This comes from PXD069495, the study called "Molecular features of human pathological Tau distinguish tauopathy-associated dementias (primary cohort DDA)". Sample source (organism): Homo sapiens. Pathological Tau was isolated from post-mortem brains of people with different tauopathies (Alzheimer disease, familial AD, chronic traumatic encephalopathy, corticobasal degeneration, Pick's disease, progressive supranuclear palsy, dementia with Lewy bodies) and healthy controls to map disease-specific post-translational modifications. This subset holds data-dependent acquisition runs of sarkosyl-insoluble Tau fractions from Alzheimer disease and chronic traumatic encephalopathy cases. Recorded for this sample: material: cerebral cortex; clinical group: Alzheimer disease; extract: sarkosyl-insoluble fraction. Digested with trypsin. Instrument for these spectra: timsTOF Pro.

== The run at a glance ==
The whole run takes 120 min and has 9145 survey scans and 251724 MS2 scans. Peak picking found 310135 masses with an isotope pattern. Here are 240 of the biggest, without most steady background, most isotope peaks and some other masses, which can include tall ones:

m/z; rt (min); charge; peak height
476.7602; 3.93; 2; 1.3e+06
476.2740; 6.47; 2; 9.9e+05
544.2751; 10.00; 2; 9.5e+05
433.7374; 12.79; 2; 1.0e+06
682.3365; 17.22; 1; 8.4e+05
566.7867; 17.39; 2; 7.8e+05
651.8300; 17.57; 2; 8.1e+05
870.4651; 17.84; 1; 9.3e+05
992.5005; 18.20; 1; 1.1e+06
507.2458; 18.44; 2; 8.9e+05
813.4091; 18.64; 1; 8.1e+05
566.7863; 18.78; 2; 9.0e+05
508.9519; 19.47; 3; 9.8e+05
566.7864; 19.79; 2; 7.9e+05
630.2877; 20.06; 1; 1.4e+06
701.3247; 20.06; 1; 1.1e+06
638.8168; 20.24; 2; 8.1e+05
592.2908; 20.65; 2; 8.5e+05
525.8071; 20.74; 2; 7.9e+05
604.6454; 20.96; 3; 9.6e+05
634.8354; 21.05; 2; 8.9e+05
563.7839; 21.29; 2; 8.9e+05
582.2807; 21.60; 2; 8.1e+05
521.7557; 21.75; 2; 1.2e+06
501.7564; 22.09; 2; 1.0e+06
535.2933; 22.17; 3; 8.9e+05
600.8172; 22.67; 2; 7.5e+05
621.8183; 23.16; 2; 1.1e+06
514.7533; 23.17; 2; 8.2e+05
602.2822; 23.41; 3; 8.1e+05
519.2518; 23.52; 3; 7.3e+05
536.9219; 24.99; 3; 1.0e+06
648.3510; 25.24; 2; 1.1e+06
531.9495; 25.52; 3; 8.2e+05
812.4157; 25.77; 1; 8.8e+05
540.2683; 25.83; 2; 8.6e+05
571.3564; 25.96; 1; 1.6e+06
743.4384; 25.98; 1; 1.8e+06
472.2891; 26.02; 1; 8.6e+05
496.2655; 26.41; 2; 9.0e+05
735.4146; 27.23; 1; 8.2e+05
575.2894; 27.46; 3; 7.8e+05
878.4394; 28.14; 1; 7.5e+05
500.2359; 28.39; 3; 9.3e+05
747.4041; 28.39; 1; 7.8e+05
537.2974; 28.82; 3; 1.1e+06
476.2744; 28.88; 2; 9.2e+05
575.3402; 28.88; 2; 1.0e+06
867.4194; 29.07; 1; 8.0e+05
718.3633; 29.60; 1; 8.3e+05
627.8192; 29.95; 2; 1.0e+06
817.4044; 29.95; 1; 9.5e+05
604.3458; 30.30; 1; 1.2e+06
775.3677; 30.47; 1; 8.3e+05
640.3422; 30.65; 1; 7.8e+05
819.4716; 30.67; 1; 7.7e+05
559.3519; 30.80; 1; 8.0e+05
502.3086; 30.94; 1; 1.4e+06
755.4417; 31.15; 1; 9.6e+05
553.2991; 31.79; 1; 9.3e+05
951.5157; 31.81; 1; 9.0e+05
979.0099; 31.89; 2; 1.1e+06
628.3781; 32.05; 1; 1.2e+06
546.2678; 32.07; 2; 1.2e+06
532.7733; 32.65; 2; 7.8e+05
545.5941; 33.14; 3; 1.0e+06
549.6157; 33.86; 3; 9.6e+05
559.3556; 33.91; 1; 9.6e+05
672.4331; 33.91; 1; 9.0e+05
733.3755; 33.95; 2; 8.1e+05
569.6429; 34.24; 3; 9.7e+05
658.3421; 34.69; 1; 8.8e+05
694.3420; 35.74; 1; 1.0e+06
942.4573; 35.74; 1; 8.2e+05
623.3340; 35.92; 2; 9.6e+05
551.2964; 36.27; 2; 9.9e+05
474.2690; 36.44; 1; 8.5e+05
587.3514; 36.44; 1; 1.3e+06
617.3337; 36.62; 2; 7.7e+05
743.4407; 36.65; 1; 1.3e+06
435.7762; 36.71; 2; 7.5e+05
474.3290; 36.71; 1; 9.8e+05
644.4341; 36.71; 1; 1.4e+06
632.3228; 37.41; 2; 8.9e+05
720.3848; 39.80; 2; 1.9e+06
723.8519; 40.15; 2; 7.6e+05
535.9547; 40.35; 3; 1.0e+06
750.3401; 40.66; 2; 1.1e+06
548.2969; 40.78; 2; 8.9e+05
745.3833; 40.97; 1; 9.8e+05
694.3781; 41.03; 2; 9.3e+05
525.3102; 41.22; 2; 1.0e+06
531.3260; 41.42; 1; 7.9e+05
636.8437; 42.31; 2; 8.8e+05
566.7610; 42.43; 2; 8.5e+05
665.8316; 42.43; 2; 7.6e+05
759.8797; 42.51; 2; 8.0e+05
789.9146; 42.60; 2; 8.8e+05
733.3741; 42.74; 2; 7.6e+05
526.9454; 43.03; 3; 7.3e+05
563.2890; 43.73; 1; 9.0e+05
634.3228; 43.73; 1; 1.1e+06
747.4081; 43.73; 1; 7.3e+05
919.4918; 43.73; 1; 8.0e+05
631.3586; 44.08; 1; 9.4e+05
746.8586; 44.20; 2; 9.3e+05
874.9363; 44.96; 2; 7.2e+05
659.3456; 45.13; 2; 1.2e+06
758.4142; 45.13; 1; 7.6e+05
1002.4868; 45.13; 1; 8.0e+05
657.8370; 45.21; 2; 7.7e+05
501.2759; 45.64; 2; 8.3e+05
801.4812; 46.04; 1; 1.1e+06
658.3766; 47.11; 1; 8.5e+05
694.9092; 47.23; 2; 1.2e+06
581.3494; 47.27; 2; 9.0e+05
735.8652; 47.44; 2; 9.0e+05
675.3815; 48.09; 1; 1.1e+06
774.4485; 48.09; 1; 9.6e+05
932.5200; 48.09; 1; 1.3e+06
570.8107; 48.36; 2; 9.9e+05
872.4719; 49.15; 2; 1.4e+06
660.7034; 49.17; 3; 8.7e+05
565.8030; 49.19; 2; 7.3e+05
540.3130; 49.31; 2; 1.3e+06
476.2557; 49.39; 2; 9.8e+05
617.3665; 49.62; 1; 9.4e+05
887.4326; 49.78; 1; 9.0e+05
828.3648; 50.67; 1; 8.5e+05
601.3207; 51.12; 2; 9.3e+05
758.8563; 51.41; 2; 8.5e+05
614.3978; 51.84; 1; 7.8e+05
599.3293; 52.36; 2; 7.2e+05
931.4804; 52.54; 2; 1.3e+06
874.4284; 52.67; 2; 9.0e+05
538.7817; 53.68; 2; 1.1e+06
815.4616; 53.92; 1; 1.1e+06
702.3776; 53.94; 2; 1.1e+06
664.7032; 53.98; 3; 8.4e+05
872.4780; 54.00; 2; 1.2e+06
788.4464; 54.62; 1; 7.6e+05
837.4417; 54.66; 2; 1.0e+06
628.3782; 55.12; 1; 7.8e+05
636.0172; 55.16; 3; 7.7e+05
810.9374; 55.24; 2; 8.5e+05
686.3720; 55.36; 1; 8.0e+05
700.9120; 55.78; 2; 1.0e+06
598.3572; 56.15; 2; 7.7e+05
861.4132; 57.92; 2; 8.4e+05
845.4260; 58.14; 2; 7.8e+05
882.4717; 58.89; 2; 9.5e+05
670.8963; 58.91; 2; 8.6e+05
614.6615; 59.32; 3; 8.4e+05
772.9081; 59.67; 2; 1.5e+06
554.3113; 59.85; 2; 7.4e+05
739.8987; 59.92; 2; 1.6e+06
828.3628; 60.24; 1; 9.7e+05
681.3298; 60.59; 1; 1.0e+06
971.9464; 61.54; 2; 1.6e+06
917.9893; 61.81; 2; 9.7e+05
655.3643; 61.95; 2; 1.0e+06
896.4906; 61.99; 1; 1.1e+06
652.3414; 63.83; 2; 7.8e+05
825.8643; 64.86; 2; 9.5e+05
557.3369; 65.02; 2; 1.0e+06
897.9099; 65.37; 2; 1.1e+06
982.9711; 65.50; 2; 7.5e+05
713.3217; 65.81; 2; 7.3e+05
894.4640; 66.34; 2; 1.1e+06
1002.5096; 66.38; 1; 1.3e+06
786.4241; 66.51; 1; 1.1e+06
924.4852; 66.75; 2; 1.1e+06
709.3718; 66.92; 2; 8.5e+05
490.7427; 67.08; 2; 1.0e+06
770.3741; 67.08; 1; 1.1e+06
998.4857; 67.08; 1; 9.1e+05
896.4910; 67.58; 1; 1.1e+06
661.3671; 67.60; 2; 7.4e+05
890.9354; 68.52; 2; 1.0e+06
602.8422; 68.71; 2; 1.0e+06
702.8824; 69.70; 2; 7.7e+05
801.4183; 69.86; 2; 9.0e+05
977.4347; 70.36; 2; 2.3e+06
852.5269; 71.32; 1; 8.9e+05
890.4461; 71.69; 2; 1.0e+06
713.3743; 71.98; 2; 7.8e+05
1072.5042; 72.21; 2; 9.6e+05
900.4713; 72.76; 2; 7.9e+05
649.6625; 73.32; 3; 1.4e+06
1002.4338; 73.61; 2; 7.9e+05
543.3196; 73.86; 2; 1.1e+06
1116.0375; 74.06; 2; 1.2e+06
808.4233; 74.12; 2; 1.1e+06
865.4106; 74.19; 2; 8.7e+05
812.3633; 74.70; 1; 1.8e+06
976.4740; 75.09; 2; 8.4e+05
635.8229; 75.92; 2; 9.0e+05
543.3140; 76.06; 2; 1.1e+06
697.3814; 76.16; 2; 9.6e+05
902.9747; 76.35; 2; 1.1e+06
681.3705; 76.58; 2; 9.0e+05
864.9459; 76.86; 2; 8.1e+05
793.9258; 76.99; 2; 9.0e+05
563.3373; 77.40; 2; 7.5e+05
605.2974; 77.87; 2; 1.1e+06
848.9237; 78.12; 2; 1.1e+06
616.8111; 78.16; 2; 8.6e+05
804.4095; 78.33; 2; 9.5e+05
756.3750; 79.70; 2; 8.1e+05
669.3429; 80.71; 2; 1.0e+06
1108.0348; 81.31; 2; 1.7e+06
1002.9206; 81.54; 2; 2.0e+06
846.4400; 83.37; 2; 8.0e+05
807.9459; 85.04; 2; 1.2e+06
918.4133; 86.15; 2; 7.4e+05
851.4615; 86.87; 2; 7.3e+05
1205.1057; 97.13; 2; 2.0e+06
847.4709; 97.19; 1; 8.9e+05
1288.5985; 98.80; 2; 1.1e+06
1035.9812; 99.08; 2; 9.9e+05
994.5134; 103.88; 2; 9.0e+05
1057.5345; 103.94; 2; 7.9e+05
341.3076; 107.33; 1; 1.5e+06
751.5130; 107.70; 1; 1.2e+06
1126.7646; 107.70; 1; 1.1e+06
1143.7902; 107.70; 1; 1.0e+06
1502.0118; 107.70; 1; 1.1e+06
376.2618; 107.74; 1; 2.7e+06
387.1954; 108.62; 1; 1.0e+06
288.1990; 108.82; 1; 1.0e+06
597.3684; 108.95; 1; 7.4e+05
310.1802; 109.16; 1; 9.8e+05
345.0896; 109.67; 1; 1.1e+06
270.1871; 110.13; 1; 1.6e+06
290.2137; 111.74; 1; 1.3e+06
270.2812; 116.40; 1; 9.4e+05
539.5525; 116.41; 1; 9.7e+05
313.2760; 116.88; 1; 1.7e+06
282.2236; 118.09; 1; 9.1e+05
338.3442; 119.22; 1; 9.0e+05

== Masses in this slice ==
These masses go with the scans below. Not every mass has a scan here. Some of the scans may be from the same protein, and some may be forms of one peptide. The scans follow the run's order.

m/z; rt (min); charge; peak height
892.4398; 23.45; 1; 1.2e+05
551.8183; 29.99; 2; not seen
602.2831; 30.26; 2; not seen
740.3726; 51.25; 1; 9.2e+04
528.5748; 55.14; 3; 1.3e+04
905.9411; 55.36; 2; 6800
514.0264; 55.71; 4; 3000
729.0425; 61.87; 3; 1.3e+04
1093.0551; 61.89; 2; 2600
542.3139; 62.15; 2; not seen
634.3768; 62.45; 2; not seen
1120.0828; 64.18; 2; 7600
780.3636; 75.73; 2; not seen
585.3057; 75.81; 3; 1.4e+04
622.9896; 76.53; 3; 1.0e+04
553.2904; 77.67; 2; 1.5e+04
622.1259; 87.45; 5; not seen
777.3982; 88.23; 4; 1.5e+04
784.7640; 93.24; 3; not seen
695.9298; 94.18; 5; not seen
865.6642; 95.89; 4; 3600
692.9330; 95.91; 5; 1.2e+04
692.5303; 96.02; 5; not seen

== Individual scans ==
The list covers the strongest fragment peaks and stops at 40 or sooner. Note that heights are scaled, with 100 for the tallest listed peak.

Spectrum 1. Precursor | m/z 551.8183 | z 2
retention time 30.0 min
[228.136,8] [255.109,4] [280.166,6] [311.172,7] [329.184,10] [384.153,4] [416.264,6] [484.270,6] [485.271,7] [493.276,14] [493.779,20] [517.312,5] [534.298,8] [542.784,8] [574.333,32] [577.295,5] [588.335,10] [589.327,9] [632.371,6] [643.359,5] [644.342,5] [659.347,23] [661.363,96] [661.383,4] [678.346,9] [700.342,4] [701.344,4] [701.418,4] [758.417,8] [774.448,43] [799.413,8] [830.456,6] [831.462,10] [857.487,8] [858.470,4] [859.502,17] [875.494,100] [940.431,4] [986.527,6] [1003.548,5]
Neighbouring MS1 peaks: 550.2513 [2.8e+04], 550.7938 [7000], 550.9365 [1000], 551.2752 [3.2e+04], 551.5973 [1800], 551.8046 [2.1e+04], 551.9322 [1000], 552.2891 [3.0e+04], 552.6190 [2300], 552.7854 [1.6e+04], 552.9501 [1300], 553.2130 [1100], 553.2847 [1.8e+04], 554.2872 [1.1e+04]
ID: VQTISGTGALR [99%]
Protein: Aspartate aminotransferase, mitochondrial (GOT2, P00505)
Peak identities: [(416.264, "y4"), (517.312, "y5"), (574.333, "y6"), (661.363, "y7"), (774.448, "y8"), (875.494, "y9"), (1003.548, "y10"), (228.136, "b2"), (329.184, "b3"), (643.359, "y7-H2O"), (644.342, "y7-NH3"), (857.487, "y9-H2O"), (858.470, "y9-NH3"), (986.527, "y10-NH3"), (493.276, "y10-H2O^2"), (311.172, "b3-H2O")]

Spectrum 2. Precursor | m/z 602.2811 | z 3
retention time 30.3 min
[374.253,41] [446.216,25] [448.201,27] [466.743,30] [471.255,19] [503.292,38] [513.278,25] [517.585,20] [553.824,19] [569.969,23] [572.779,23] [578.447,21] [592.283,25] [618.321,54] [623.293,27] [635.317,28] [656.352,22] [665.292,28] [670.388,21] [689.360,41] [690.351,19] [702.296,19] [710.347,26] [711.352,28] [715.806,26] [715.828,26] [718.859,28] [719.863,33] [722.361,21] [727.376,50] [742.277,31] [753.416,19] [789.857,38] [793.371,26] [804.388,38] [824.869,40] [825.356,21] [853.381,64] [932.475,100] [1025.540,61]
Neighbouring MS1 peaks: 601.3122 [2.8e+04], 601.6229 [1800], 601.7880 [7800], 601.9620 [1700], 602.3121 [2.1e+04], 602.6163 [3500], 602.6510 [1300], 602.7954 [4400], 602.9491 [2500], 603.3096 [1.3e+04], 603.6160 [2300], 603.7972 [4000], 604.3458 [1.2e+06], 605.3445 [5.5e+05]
ID: VGAFTM[+15.9949]VC[+47.9847]KDADEAKR [90%]
Protein: Aspartate aminotransferase, mitochondrial (GOT2, P00505)
Peak identities: [(374.253, "y3"), (503.292, "y4"), (618.321, "y5"), (689.360, "y6"), (804.388, "y7"), (932.475, "y8"), (466.743, "y8^2"), (665.292, "y11^2"), (715.806, "y12^2"), (824.869, "y14^2"), (853.381, "y15^2"), (623.293, "b6"), (722.361, "b7")]

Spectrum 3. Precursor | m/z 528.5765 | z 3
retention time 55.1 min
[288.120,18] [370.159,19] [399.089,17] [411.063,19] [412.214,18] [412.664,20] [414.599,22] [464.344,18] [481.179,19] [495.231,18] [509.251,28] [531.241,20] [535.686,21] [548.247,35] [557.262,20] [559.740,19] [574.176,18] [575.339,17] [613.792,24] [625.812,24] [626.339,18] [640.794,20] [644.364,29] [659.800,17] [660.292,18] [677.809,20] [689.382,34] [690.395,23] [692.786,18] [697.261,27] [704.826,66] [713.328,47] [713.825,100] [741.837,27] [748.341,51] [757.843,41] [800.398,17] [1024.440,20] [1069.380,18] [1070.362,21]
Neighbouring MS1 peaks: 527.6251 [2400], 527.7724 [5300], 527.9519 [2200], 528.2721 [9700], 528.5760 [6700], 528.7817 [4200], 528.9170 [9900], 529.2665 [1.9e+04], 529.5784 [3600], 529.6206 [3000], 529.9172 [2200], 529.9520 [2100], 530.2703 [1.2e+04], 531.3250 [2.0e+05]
ID: ASAELALGENSEVLK with an iron(III) ion in place of three protons (+52.911 Da) (unlocalised) [40%]; or other [60%]
Protein: Aspartate aminotransferase, mitochondrial (GOT2, P00505), if the peptide is right
Peak identities: [(575.339, "y5"), (689.382, "y6"), (677.809, "y12^2"), (713.328, "y13^2"), (704.826, "y13-NH3^2"), (748.341, "y14-NH3^2"), (288.120, "int SAE")]

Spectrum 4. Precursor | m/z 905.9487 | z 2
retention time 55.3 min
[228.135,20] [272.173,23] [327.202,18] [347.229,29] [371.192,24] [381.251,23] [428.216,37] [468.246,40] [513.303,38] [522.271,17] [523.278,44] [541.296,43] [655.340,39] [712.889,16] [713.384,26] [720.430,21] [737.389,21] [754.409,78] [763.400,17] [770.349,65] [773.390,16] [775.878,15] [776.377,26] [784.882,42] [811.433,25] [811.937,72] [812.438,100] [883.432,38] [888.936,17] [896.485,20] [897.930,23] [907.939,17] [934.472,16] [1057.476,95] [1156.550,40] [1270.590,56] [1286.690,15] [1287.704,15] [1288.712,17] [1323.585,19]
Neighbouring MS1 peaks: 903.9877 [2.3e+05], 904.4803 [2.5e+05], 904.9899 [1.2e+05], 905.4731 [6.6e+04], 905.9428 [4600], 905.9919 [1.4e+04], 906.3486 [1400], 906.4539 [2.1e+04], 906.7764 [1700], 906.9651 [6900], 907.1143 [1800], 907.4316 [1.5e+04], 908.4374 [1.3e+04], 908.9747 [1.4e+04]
ID: IEQGINVC[+71.0371]LC[+71.0371]QSYAK [99%]
Protein: Aspartate aminotransferase, mitochondrial (GOT2, P00505)
Peak identities: [(468.246, "y4"), (770.349, "y6"), (883.432, "y7"), (1057.476, "y8"), (1156.550, "y9"), (1270.590, "y10"), (784.882, "y13^2"), (371.192, "b3"), (428.216, "b4"), (541.296, "b5"), (655.340, "b6"), (754.409, "b7"), (775.878, "y13-H2O^2"), (737.389, "b7-NH3"), (513.303, "a5"), (228.135, "int IN"), (327.202, "int INV"), (776.377, "y13-H2O^2 M+1")]

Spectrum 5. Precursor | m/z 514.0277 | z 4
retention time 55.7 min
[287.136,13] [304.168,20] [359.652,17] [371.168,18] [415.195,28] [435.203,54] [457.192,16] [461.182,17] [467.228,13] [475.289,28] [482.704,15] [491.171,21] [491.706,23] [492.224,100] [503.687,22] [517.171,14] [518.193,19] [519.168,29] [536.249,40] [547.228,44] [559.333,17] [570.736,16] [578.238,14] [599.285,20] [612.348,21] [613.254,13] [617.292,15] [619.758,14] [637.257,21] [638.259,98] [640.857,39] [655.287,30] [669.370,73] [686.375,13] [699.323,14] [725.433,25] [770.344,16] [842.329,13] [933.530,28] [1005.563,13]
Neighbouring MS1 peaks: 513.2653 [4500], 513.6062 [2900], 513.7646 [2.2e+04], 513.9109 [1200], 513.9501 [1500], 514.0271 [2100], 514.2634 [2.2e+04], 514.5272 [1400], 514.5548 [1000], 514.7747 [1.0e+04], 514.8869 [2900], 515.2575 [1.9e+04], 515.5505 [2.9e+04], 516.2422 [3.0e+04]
ID: AGVTSSNVGYLAHAIHQVTK [90%]
Protein: Aspartate aminotransferase, mitochondrial (GOT2, P00505)
Peak identities: [(475.289, "y4"), (612.348, "y5"), (725.433, "y6"), (933.530, "y8"), (559.333, "y10^2"), (640.857, "y11^2"), (669.370, "y12^2"), (617.292, "b7"), (599.285, "b7-H2O")]

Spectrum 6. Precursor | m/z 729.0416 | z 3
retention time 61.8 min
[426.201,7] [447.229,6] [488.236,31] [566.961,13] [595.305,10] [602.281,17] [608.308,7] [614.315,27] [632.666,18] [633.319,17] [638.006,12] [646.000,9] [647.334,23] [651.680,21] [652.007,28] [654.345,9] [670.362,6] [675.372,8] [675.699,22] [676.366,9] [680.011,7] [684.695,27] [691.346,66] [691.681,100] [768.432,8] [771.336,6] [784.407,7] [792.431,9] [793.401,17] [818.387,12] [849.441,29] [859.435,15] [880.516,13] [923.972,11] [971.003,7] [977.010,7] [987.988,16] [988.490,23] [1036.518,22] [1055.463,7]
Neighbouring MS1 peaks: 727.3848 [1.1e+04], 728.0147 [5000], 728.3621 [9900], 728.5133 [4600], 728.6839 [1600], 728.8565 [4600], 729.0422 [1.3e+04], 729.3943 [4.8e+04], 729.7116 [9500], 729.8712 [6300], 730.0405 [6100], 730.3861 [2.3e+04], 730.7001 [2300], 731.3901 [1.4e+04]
ID: IPEQSVLLLHAC[+71.0371]AHNPTGVD [90%]
Protein: Aspartate aminotransferase, mitochondrial (GOT2, P00505)
Peak identities: [(488.236, "y5"), (602.281, "y6"), (1055.463, "y10"), (859.435, "y16^2"), (987.988, "y18^2"), (1036.518, "y19^2"), (691.346, "y19^3"), (654.345, "b6"), (880.516, "b8"), (792.431, "b14^2"), (849.441, "b15^2"), (977.010, "b18^2"), (691.681, "y19^3 M+1"), (988.490, "y18^2 M+1")]

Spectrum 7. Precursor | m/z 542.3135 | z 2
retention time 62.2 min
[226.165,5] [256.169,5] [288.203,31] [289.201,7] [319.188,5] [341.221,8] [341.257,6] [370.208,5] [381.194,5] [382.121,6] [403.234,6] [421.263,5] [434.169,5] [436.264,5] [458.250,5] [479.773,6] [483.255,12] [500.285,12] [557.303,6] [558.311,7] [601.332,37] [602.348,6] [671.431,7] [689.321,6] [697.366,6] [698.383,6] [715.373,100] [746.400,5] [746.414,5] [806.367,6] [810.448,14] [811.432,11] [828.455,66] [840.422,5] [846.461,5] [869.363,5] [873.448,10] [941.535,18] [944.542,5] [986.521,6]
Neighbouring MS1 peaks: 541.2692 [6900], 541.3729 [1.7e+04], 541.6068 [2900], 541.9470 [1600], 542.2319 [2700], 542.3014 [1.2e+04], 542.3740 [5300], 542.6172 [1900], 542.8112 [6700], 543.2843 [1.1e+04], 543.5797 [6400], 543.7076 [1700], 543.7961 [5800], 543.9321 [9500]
ID: AAILNTPDLR [99%]
Protein: Aspartate aminotransferase, mitochondrial (GOT2, P00505)
Peak identities: [(288.203, "y2"), (403.234, "y3"), (500.285, "y4"), (601.332, "y5"), (715.373, "y6"), (828.455, "y7"), (941.535, "y8"), (256.169, "b3"), (483.255, "y4-NH3"), (697.366, "y6-H2O"), (810.448, "y7-H2O"), (811.432, "y7-NH3"), (341.221, "int ILN")]

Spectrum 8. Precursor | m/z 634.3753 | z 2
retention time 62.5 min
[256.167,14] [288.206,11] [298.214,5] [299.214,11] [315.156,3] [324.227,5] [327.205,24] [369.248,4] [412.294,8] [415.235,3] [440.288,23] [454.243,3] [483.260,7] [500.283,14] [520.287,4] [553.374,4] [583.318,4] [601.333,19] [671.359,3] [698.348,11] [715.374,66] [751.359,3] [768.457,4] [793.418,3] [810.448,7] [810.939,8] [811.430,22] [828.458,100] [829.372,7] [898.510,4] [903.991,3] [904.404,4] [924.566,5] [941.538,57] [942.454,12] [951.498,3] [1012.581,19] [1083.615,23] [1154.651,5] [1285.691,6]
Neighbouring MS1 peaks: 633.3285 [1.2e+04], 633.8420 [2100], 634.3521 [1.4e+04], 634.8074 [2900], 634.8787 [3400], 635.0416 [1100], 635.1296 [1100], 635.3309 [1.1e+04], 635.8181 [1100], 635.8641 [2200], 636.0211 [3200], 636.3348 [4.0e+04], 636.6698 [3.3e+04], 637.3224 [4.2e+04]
Against scan 7, this peptide measures about 184.12 Da heavier. Shared peaks include that scan's y2, y4, y5, y6, y7 and y8. Moved by the same mass: scan 7's b3 to 440.288 (b5 here).
ID: IAAAILNTPDLR [99%]
Protein: Aspartate aminotransferase, mitochondrial (GOT2, P00505)
Peak identities: [(288.206, "y2"), (500.283, "y4"), (601.333, "y5"), (715.374, "y6"), (828.458, "y7"), (941.538, "y8"), (1012.581, "y9"), (1083.615, "y10"), (1154.651, "y11"), (256.167, "b3"), (327.205, "b4"), (440.288, "b5"), (553.374, "b6"), (768.457, "b8"), (483.260, "y4-NH3"), (583.318, "y5-H2O"), (698.348, "y6-NH3"), (810.448, "y7-H2O"), (811.430, "y7-NH3"), (412.294, "a5"), (298.214, "int AIL"), (369.248, "int AAIL")]

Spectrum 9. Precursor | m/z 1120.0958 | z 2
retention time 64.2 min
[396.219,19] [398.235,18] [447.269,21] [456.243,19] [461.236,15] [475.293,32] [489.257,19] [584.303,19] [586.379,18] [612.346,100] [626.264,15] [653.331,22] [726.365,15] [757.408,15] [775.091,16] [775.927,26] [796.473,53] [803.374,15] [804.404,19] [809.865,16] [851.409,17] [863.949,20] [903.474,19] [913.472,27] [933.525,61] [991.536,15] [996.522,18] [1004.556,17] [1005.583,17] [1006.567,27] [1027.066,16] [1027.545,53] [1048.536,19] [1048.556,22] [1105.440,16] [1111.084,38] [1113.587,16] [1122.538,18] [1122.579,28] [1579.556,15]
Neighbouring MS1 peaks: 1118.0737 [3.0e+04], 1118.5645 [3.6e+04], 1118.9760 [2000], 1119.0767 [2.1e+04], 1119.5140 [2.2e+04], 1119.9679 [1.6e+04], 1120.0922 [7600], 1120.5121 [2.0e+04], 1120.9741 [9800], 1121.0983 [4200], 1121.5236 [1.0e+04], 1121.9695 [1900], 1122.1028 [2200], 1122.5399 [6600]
Relative to scan 5, the neutral mass is about 186.10 Da heavier. Shared peaks include that scan's y4, y5 and y8. Moved by the same mass: scan 5's b7 to 803.374 (b9 here).
ID: SVAGVTSSNVGYLAHAIHQVTK [99%]
Protein: Aspartate aminotransferase, mitochondrial (GOT2, P00505)
Peak identities: [(475.293, "y4"), (612.346, "y5"), (796.473, "y7"), (933.525, "y8"), (1004.556, "y9"), (775.927, "y14^2"), (913.472, "y17^2"), (991.536, "y19^2"), (803.374, "b9"), (1122.538, "b12"), (996.522, "b20^2"), (396.219, "b5-H2O"), (584.303, "b7-H2O"), (1111.084, "precursor-H2O^2")]

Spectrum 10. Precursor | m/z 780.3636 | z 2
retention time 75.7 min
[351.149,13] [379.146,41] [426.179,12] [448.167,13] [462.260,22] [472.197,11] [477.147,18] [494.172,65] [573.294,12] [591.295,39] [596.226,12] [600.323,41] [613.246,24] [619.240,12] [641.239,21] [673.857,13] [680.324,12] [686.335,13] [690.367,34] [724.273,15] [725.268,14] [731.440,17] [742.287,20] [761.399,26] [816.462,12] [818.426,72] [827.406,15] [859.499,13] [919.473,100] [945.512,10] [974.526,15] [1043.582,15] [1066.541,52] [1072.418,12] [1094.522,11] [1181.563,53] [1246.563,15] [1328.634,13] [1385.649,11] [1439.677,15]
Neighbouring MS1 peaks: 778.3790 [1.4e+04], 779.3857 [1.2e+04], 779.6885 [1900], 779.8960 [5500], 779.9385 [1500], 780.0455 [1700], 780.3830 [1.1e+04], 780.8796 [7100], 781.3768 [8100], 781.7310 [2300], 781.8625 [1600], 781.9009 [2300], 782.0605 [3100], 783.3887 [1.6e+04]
ID: C[+71.0371]GFDFTGAVEDISK [99%]
Protein: Aspartate aminotransferase, mitochondrial (GOT2, P00505)
Peak identities: [(462.260, "y4"), (591.295, "y5"), (690.367, "y6"), (761.399, "y7"), (818.426, "y8"), (919.473, "y9"), (1066.541, "y10"), (1181.563, "y11"), (1328.634, "y12"), (1385.649, "y13"), (379.146, "b3"), (494.172, "b4"), (641.239, "b5"), (742.287, "b6"), (573.294, "y5-H2O"), (724.273, "b6-H2O"), (351.149, "a3"), (613.246, "a5")]

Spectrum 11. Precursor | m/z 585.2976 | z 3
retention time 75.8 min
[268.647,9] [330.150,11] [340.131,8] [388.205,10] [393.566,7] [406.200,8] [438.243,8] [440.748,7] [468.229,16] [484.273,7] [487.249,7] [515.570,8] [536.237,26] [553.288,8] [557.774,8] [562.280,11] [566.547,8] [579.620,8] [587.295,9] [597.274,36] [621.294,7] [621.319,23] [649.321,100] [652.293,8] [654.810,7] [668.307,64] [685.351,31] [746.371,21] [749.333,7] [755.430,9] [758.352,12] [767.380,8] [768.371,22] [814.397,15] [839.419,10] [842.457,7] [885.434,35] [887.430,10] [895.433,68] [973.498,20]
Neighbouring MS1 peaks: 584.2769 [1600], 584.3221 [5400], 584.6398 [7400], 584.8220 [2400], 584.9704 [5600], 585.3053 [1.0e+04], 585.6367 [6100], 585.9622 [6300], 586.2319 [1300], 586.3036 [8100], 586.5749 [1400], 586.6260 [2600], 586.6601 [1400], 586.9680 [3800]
ID: DKEYLPIGGLAEFC[+71.0371]K [99%]
Protein: Aspartate aminotransferase, mitochondrial (GOT2, P00505)
Peak identities: [(468.229, "y3"), (597.274, "y4"), (668.307, "y5"), (895.433, "y8"), (553.288, "y10^2"), (536.237, "b4"), (649.321, "b5"), (746.371, "b6"), (973.498, "b9"), (487.249, "b9^2"), (621.319, "a5"), (579.620, "precursor-NH3^3"), (406.200, "int EYL")]

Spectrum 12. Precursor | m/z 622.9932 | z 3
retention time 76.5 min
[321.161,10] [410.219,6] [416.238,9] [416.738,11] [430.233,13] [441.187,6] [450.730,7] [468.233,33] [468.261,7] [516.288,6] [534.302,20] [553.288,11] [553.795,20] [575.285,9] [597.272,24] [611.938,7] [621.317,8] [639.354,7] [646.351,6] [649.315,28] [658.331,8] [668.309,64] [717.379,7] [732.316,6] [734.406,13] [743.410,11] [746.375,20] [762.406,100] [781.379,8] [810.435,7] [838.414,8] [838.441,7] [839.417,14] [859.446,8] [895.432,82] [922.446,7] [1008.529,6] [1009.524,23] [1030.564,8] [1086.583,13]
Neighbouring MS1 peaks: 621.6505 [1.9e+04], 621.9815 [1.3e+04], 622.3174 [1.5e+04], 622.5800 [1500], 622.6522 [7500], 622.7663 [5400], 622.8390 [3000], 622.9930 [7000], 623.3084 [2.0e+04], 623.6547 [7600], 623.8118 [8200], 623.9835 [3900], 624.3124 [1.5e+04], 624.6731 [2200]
Relative to scan 11, this peptide measures about 113.09 Da heavier. The peaks in common include scan 11's y3, y4, y5, y8 and y10^2. Moved by the same mass: that scan's b4 to 649.315 (b5 here), b5 to 762.406 (b6 here), b6 to 859.446 (b7 here), b9 to 1086.583 (b10 here).
ID: LDKEYLPIGGLAEFC[+71.0371]K [99%]
Protein: Aspartate aminotransferase, mitochondrial (GOT2, P00505)
Peak identities: [(321.161, "y2"), (468.233, "y3"), (597.272, "y4"), (668.309, "y5"), (781.379, "y6"), (838.414, "y7"), (895.432, "y8"), (1008.529, "y9"), (553.288, "y10^2"), (649.315, "b5"), (762.406, "b6"), (859.446, "b7"), (430.233, "b7^2"), (1086.583, "b10"), (734.406, "a6")]

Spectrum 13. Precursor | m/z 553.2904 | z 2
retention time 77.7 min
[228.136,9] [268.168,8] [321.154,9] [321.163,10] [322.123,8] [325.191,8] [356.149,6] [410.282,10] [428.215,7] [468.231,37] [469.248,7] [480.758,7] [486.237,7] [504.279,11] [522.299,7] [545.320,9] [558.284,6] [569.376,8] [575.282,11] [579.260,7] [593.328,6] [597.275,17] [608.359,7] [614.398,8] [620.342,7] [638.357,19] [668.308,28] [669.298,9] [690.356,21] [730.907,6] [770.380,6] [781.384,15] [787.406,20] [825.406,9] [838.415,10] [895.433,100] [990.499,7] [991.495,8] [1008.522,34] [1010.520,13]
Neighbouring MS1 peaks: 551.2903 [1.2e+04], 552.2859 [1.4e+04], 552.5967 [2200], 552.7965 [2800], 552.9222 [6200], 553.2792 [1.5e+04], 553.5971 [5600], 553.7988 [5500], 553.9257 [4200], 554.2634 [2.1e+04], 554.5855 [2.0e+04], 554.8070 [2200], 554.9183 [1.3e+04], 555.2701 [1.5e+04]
Relative to scan 11, this peptide measures about 648.30 Da lighter. Shared peaks include that scan's y3, y4, y5 and y8. Shifted by that mass: that scan's b9 to 325.191 (b4 here).
ID: PIGGLAEFC[+71.0371]K [99%]
Protein: Aspartate aminotransferase, mitochondrial (GOT2, P00505)
Peak identities: [(321.163, "y2"), (468.231, "y3"), (597.275, "y4"), (668.308, "y5"), (781.384, "y6"), (838.415, "y7"), (895.433, "y8"), (1008.522, "y9"), (268.168, "b3"), (325.191, "b4"), (638.357, "b7"), (579.260, "y4-H2O"), (990.499, "y9-H2O"), (991.495, "y9-NH3"), (620.342, "b7-H2O"), (228.136, "int IGG"), (322.123, "int FC[+71.0371]")]

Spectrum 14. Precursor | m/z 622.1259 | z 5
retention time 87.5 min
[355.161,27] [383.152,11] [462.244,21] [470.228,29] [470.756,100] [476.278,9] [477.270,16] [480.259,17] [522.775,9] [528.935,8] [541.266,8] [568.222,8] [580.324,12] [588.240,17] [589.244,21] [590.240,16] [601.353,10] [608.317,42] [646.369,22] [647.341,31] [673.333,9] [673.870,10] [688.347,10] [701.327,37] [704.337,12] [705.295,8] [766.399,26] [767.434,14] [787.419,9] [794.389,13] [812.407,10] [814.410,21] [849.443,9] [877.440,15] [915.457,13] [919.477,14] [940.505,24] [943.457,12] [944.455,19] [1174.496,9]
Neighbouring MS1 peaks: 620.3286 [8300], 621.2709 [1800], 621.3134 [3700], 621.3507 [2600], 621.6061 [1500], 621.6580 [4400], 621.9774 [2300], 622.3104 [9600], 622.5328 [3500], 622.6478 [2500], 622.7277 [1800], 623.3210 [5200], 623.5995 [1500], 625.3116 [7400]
ID: IPEQSVLLLHAC[+71.0371]AHNPTGVDPRPEQWK [60%]; or other [40%]
Protein: Aspartate aminotransferase, mitochondrial (GOT2, P00505), if the peptide is right
Peak identities: [(940.505, "y7"), (470.756, "y7^2"), (767.434, "b7"), (601.353, "b11^2"), (849.443, "b15^2"), (462.244, "y7-NH3^2"), (944.455, "y16-H2O^2"), (355.161, "int PEQ"), (383.152, "int HAC[+71.0371]"), (470.228, "int PTGVD"), (480.259, "int PRPE"), (541.266, "int PEQSV"), (608.317, "int PRPEQ")]

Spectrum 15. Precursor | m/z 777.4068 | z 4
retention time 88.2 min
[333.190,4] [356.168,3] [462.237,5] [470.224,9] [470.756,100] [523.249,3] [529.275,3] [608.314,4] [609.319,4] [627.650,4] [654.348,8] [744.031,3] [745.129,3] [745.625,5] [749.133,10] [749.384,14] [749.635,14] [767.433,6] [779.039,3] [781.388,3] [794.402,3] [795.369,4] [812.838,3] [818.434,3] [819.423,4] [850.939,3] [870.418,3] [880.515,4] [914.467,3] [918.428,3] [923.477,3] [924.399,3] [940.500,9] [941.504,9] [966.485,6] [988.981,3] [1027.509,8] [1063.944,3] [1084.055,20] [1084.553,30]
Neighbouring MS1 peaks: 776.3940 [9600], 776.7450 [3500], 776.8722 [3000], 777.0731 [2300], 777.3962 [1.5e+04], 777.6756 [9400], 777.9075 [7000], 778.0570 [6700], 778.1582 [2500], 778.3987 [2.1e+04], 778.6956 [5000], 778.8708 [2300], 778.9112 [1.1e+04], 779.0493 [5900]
ID: IPEQSVLLLHAC[+71.0371]AHNPTGVDPRPEQWK [60%]; or other [40%]
Protein: Aspartate aminotransferase, mitochondrial (GOT2, P00505), if the peptide is right
Peak identities: [(333.190, "y2"), (940.500, "y7"), (470.756, "y7^2"), (988.981, "y17^2"), (818.434, "y21^3"), (749.133, "y26^4"), (654.348, "b6"), (767.433, "b7"), (880.515, "b8"), (1084.055, "b20^2"), (923.477, "y7-NH3"), (462.237, "y7-NH3^2"), (470.224, "int PTGVD"), (608.314, "int PRPEQ"), (794.402, "int PRPEQW"), (749.384, "y26^4 M+1"), (749.635, "y26^4 M+2"), (941.504, "y7 M+1"), (1084.553, "b20^2 M+1")]

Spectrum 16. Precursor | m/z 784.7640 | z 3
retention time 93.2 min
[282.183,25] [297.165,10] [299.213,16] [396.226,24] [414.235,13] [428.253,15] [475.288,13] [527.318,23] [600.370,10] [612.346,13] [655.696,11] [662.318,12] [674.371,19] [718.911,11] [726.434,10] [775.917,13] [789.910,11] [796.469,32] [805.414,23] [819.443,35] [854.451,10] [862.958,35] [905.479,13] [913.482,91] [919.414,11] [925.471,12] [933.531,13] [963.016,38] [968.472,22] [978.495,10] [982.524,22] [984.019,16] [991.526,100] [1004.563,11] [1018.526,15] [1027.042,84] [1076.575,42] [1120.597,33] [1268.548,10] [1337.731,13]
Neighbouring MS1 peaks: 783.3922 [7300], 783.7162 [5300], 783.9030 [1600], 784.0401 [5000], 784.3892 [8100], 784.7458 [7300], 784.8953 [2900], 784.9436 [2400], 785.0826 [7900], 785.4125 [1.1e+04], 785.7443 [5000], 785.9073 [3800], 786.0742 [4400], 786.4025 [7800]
Against scan 9, this peptide measures about 113.09 Da heavier. Recurring here: scan 9's y4, y5, y7, y8, y9, y14^2, y17^2 and y19^2.
ID: ISVAGVTSSNVGYLAHAIHQVTK [99%]
Protein: Aspartate aminotransferase, mitochondrial (GOT2, P00505)
Peak identities: [(475.288, "y4"), (612.346, "y5"), (796.469, "y7"), (933.531, "y8"), (1004.563, "y9"), (1337.731, "y12"), (718.911, "y13^2"), (775.917, "y14^2"), (819.443, "y15^2"), (862.958, "y16^2"), (913.482, "y17^2"), (963.016, "y18^2"), (991.526, "y19^2"), (1027.042, "y20^2"), (1076.575, "y21^2"), (428.253, "b5"), (527.318, "b6"), (854.451, "y16-NH3^2"), (982.524, "y19-H2O^2"), (1018.526, "y20-NH3^2"), (282.183, "b3-H2O"), (805.414, "b17-H2O^2")]

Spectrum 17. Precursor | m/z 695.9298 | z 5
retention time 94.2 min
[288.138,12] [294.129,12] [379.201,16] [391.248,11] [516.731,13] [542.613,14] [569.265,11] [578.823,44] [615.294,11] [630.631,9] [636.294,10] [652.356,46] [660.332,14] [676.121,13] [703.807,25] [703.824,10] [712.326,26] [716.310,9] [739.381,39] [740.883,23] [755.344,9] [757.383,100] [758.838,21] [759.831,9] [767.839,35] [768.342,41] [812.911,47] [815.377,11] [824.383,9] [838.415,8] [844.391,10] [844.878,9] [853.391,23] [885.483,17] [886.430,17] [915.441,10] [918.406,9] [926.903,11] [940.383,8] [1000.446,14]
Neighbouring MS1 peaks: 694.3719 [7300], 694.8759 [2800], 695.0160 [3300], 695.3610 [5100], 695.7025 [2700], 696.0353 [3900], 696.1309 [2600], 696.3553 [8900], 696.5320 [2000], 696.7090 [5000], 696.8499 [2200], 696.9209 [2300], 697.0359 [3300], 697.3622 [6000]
ID: EGSTHNWQHITDQIGM[+15.9949]FC[+71.0371]FTGLKPEQVER [90%]
Protein: Aspartate aminotransferase, mitochondrial (GOT2, P00505)
Peak identities: [(660.332, "y5"), (757.383, "y6"), (379.201, "y6^2"), (885.483, "y7"), (578.823, "y10^2"), (652.356, "y11^2"), (739.381, "y12^2"), (812.911, "y13^2"), (886.430, "y14^2"), (940.383, "b8"), (703.807, "b12^2"), (767.839, "b13^2"), (824.383, "b14^2"), (758.838, "b13-H2O^2"), (815.377, "b14-H2O^2"), (844.391, "b15-NH3^2"), (768.342, "b13^2 M+1")]

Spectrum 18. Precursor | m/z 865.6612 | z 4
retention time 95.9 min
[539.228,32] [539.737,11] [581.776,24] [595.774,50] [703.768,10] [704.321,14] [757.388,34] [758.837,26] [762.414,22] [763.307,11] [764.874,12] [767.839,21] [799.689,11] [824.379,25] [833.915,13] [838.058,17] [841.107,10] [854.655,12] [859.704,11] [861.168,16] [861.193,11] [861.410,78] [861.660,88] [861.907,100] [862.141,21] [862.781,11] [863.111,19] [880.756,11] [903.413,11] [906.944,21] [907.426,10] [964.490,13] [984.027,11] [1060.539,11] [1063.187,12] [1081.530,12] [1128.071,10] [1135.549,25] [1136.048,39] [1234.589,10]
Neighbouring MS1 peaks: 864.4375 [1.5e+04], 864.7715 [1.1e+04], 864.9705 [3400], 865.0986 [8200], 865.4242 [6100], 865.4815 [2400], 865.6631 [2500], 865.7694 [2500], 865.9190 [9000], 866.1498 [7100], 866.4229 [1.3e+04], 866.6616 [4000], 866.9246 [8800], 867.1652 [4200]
Against scan 17, the neutral mass is about 16.00 Da lighter. Recurring here: scan 17's b13^2, b14^2 and y6.
ID: EGSTHNWQHITDQIGMFC[+71.0371]FTGLKPEQVER [60%]; or other [40%]
Protein: Aspartate aminotransferase, mitochondrial (GOT2, P00505), if the peptide is right
Peak identities: [(757.388, "y6"), (906.944, "y15^2"), (1135.549, "y19^2"), (539.228, "b9^2"), (595.774, "b10^2"), (767.839, "b13^2"), (824.379, "b14^2"), (758.837, "b13-H2O^2"), (861.168, "precursor-H2O^4"), (861.410, "precursor-NH3^4"), (861.660, "precursor-NH3^4 M+1"), (861.907, "precursor-NH3^4 M+2"), (1136.048, "y19^2 M+1")]

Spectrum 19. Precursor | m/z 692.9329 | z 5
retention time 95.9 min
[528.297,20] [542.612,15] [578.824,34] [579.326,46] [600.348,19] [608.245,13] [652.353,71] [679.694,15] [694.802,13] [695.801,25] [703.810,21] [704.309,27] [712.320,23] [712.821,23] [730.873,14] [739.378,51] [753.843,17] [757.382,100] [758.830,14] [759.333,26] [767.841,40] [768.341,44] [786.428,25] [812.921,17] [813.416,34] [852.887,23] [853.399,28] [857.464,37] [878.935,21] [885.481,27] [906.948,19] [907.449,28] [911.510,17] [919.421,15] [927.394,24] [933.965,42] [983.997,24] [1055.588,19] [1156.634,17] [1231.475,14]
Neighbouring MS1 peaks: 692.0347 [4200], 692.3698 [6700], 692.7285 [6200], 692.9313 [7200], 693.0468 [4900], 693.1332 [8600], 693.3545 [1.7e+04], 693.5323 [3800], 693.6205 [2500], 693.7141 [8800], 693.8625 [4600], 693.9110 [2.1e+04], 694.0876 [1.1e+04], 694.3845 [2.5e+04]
ID: EGSTHNWQHITDQIGMFC[+71.0371]FTGLKPEQVER with an M+1 precursor [90%]
Protein: Aspartate aminotransferase, mitochondrial (GOT2, P00505)
Peak identities: [(757.382, "y6"), (885.481, "y7"), (1055.588, "y9"), (528.297, "y9^2"), (1156.634, "y10"), (578.824, "y10^2"), (652.353, "y11^2"), (739.378, "y12^2"), (812.921, "y13^2"), (906.948, "y15^2"), (703.810, "b12^2"), (767.841, "b13^2"), (852.887, "b15^2"), (730.873, "y12-NH3^2"), (608.245, "b6-H2O"), (694.802, "b12-H2O^2"), (758.830, "b13-H2O^2"), (759.333, "b13-NH3^2"), (579.326, "y10^2 M+1"), (704.309, "b12^2 M+1"), (768.341, "b13^2 M+1"), (813.416, "y13^2 M+1"), (907.449, "y15^2 M+1")]

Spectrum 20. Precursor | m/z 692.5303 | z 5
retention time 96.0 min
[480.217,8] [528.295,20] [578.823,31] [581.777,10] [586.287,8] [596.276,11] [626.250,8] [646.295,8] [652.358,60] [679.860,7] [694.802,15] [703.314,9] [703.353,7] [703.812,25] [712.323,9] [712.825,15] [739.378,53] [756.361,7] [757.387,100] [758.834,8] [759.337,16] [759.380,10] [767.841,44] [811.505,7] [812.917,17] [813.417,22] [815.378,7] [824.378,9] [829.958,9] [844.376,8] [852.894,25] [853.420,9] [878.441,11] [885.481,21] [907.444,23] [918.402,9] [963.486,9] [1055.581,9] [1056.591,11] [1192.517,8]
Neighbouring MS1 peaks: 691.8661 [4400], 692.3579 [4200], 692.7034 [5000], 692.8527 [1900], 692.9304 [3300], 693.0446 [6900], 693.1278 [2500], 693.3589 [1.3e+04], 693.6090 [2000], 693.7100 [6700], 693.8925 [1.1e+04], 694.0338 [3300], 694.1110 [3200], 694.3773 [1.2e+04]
ID: not identified

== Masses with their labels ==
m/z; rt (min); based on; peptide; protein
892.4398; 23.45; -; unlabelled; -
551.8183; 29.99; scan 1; VQTISGTGALR; GOT2
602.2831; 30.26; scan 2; VGAFTM[+15.9949]VC[+47.9847]KDADEAKR; GOT2
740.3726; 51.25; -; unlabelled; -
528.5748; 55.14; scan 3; ASAELALGENSEVLK and an iron(III) ion in place of three protons (+52.911 Da), position not fixed by the fragments (only a guess); GOT2, if the peptide is right
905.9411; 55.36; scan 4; IEQGINVC[+71.0371]LC[+71.0371]QSYAK; GOT2
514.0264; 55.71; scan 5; AGVTSSNVGYLAHAIHQVTK; GOT2
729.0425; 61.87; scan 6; IPEQSVLLLHAC[+71.0371]AHNPTGVD; GOT2
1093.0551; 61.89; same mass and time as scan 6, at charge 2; IPEQSVLLLHAC[+71.0371]AHNPTGVD; GOT2
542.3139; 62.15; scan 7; AAILNTPDLR; GOT2
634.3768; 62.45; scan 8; IAAAILNTPDLR; GOT2
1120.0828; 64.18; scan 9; SVAGVTSSNVGYLAHAIHQVTK; GOT2
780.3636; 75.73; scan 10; C[+71.0371]GFDFTGAVEDISK; GOT2
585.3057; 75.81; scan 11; DKEYLPIGGLAEFC[+71.0371]K; GOT2
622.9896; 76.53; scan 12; LDKEYLPIGGLAEFC[+71.0371]K; GOT2
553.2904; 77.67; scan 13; PIGGLAEFC[+71.0371]K; GOT2
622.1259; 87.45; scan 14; IPEQSVLLLHAC[+71.0371]AHNPTGVDPRPEQWK (uncertain); GOT2, if the peptide is right
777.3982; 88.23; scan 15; IPEQSVLLLHAC[+71.0371]AHNPTGVDPRPEQWK (uncertain); GOT2, if the peptide is right
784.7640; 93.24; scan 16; ISVAGVTSSNVGYLAHAIHQVTK; GOT2
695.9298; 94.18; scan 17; EGSTHNWQHITDQIGM[+15.9949]FC[+71.0371]FTGLKPEQVER; GOT2
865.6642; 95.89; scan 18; EGSTHNWQHITDQIGMFC[+71.0371]FTGLKPEQVER (uncertain); GOT2, if the peptide is right
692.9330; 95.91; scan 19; EGSTHNWQHITDQIGMFC[+71.0371]FTGLKPEQVER with an M+1 precursor; GOT2
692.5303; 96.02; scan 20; unlabelled; -

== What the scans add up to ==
- Scans 1, 2, 4, 5, 6, 7, 8, 9, 10, 11, 12, 13, 16, 17 and 19: 14 peptides of Aspartate aminotransferase, mitochondrial (GOT2, P00505). These scans cover residues 92-107, 129-139, 187-220, 265-279, 288-303, 326-337, 365-393 and 408-430 of its 430 residues. Scans 3, 14, 15 and 18 may belong here too.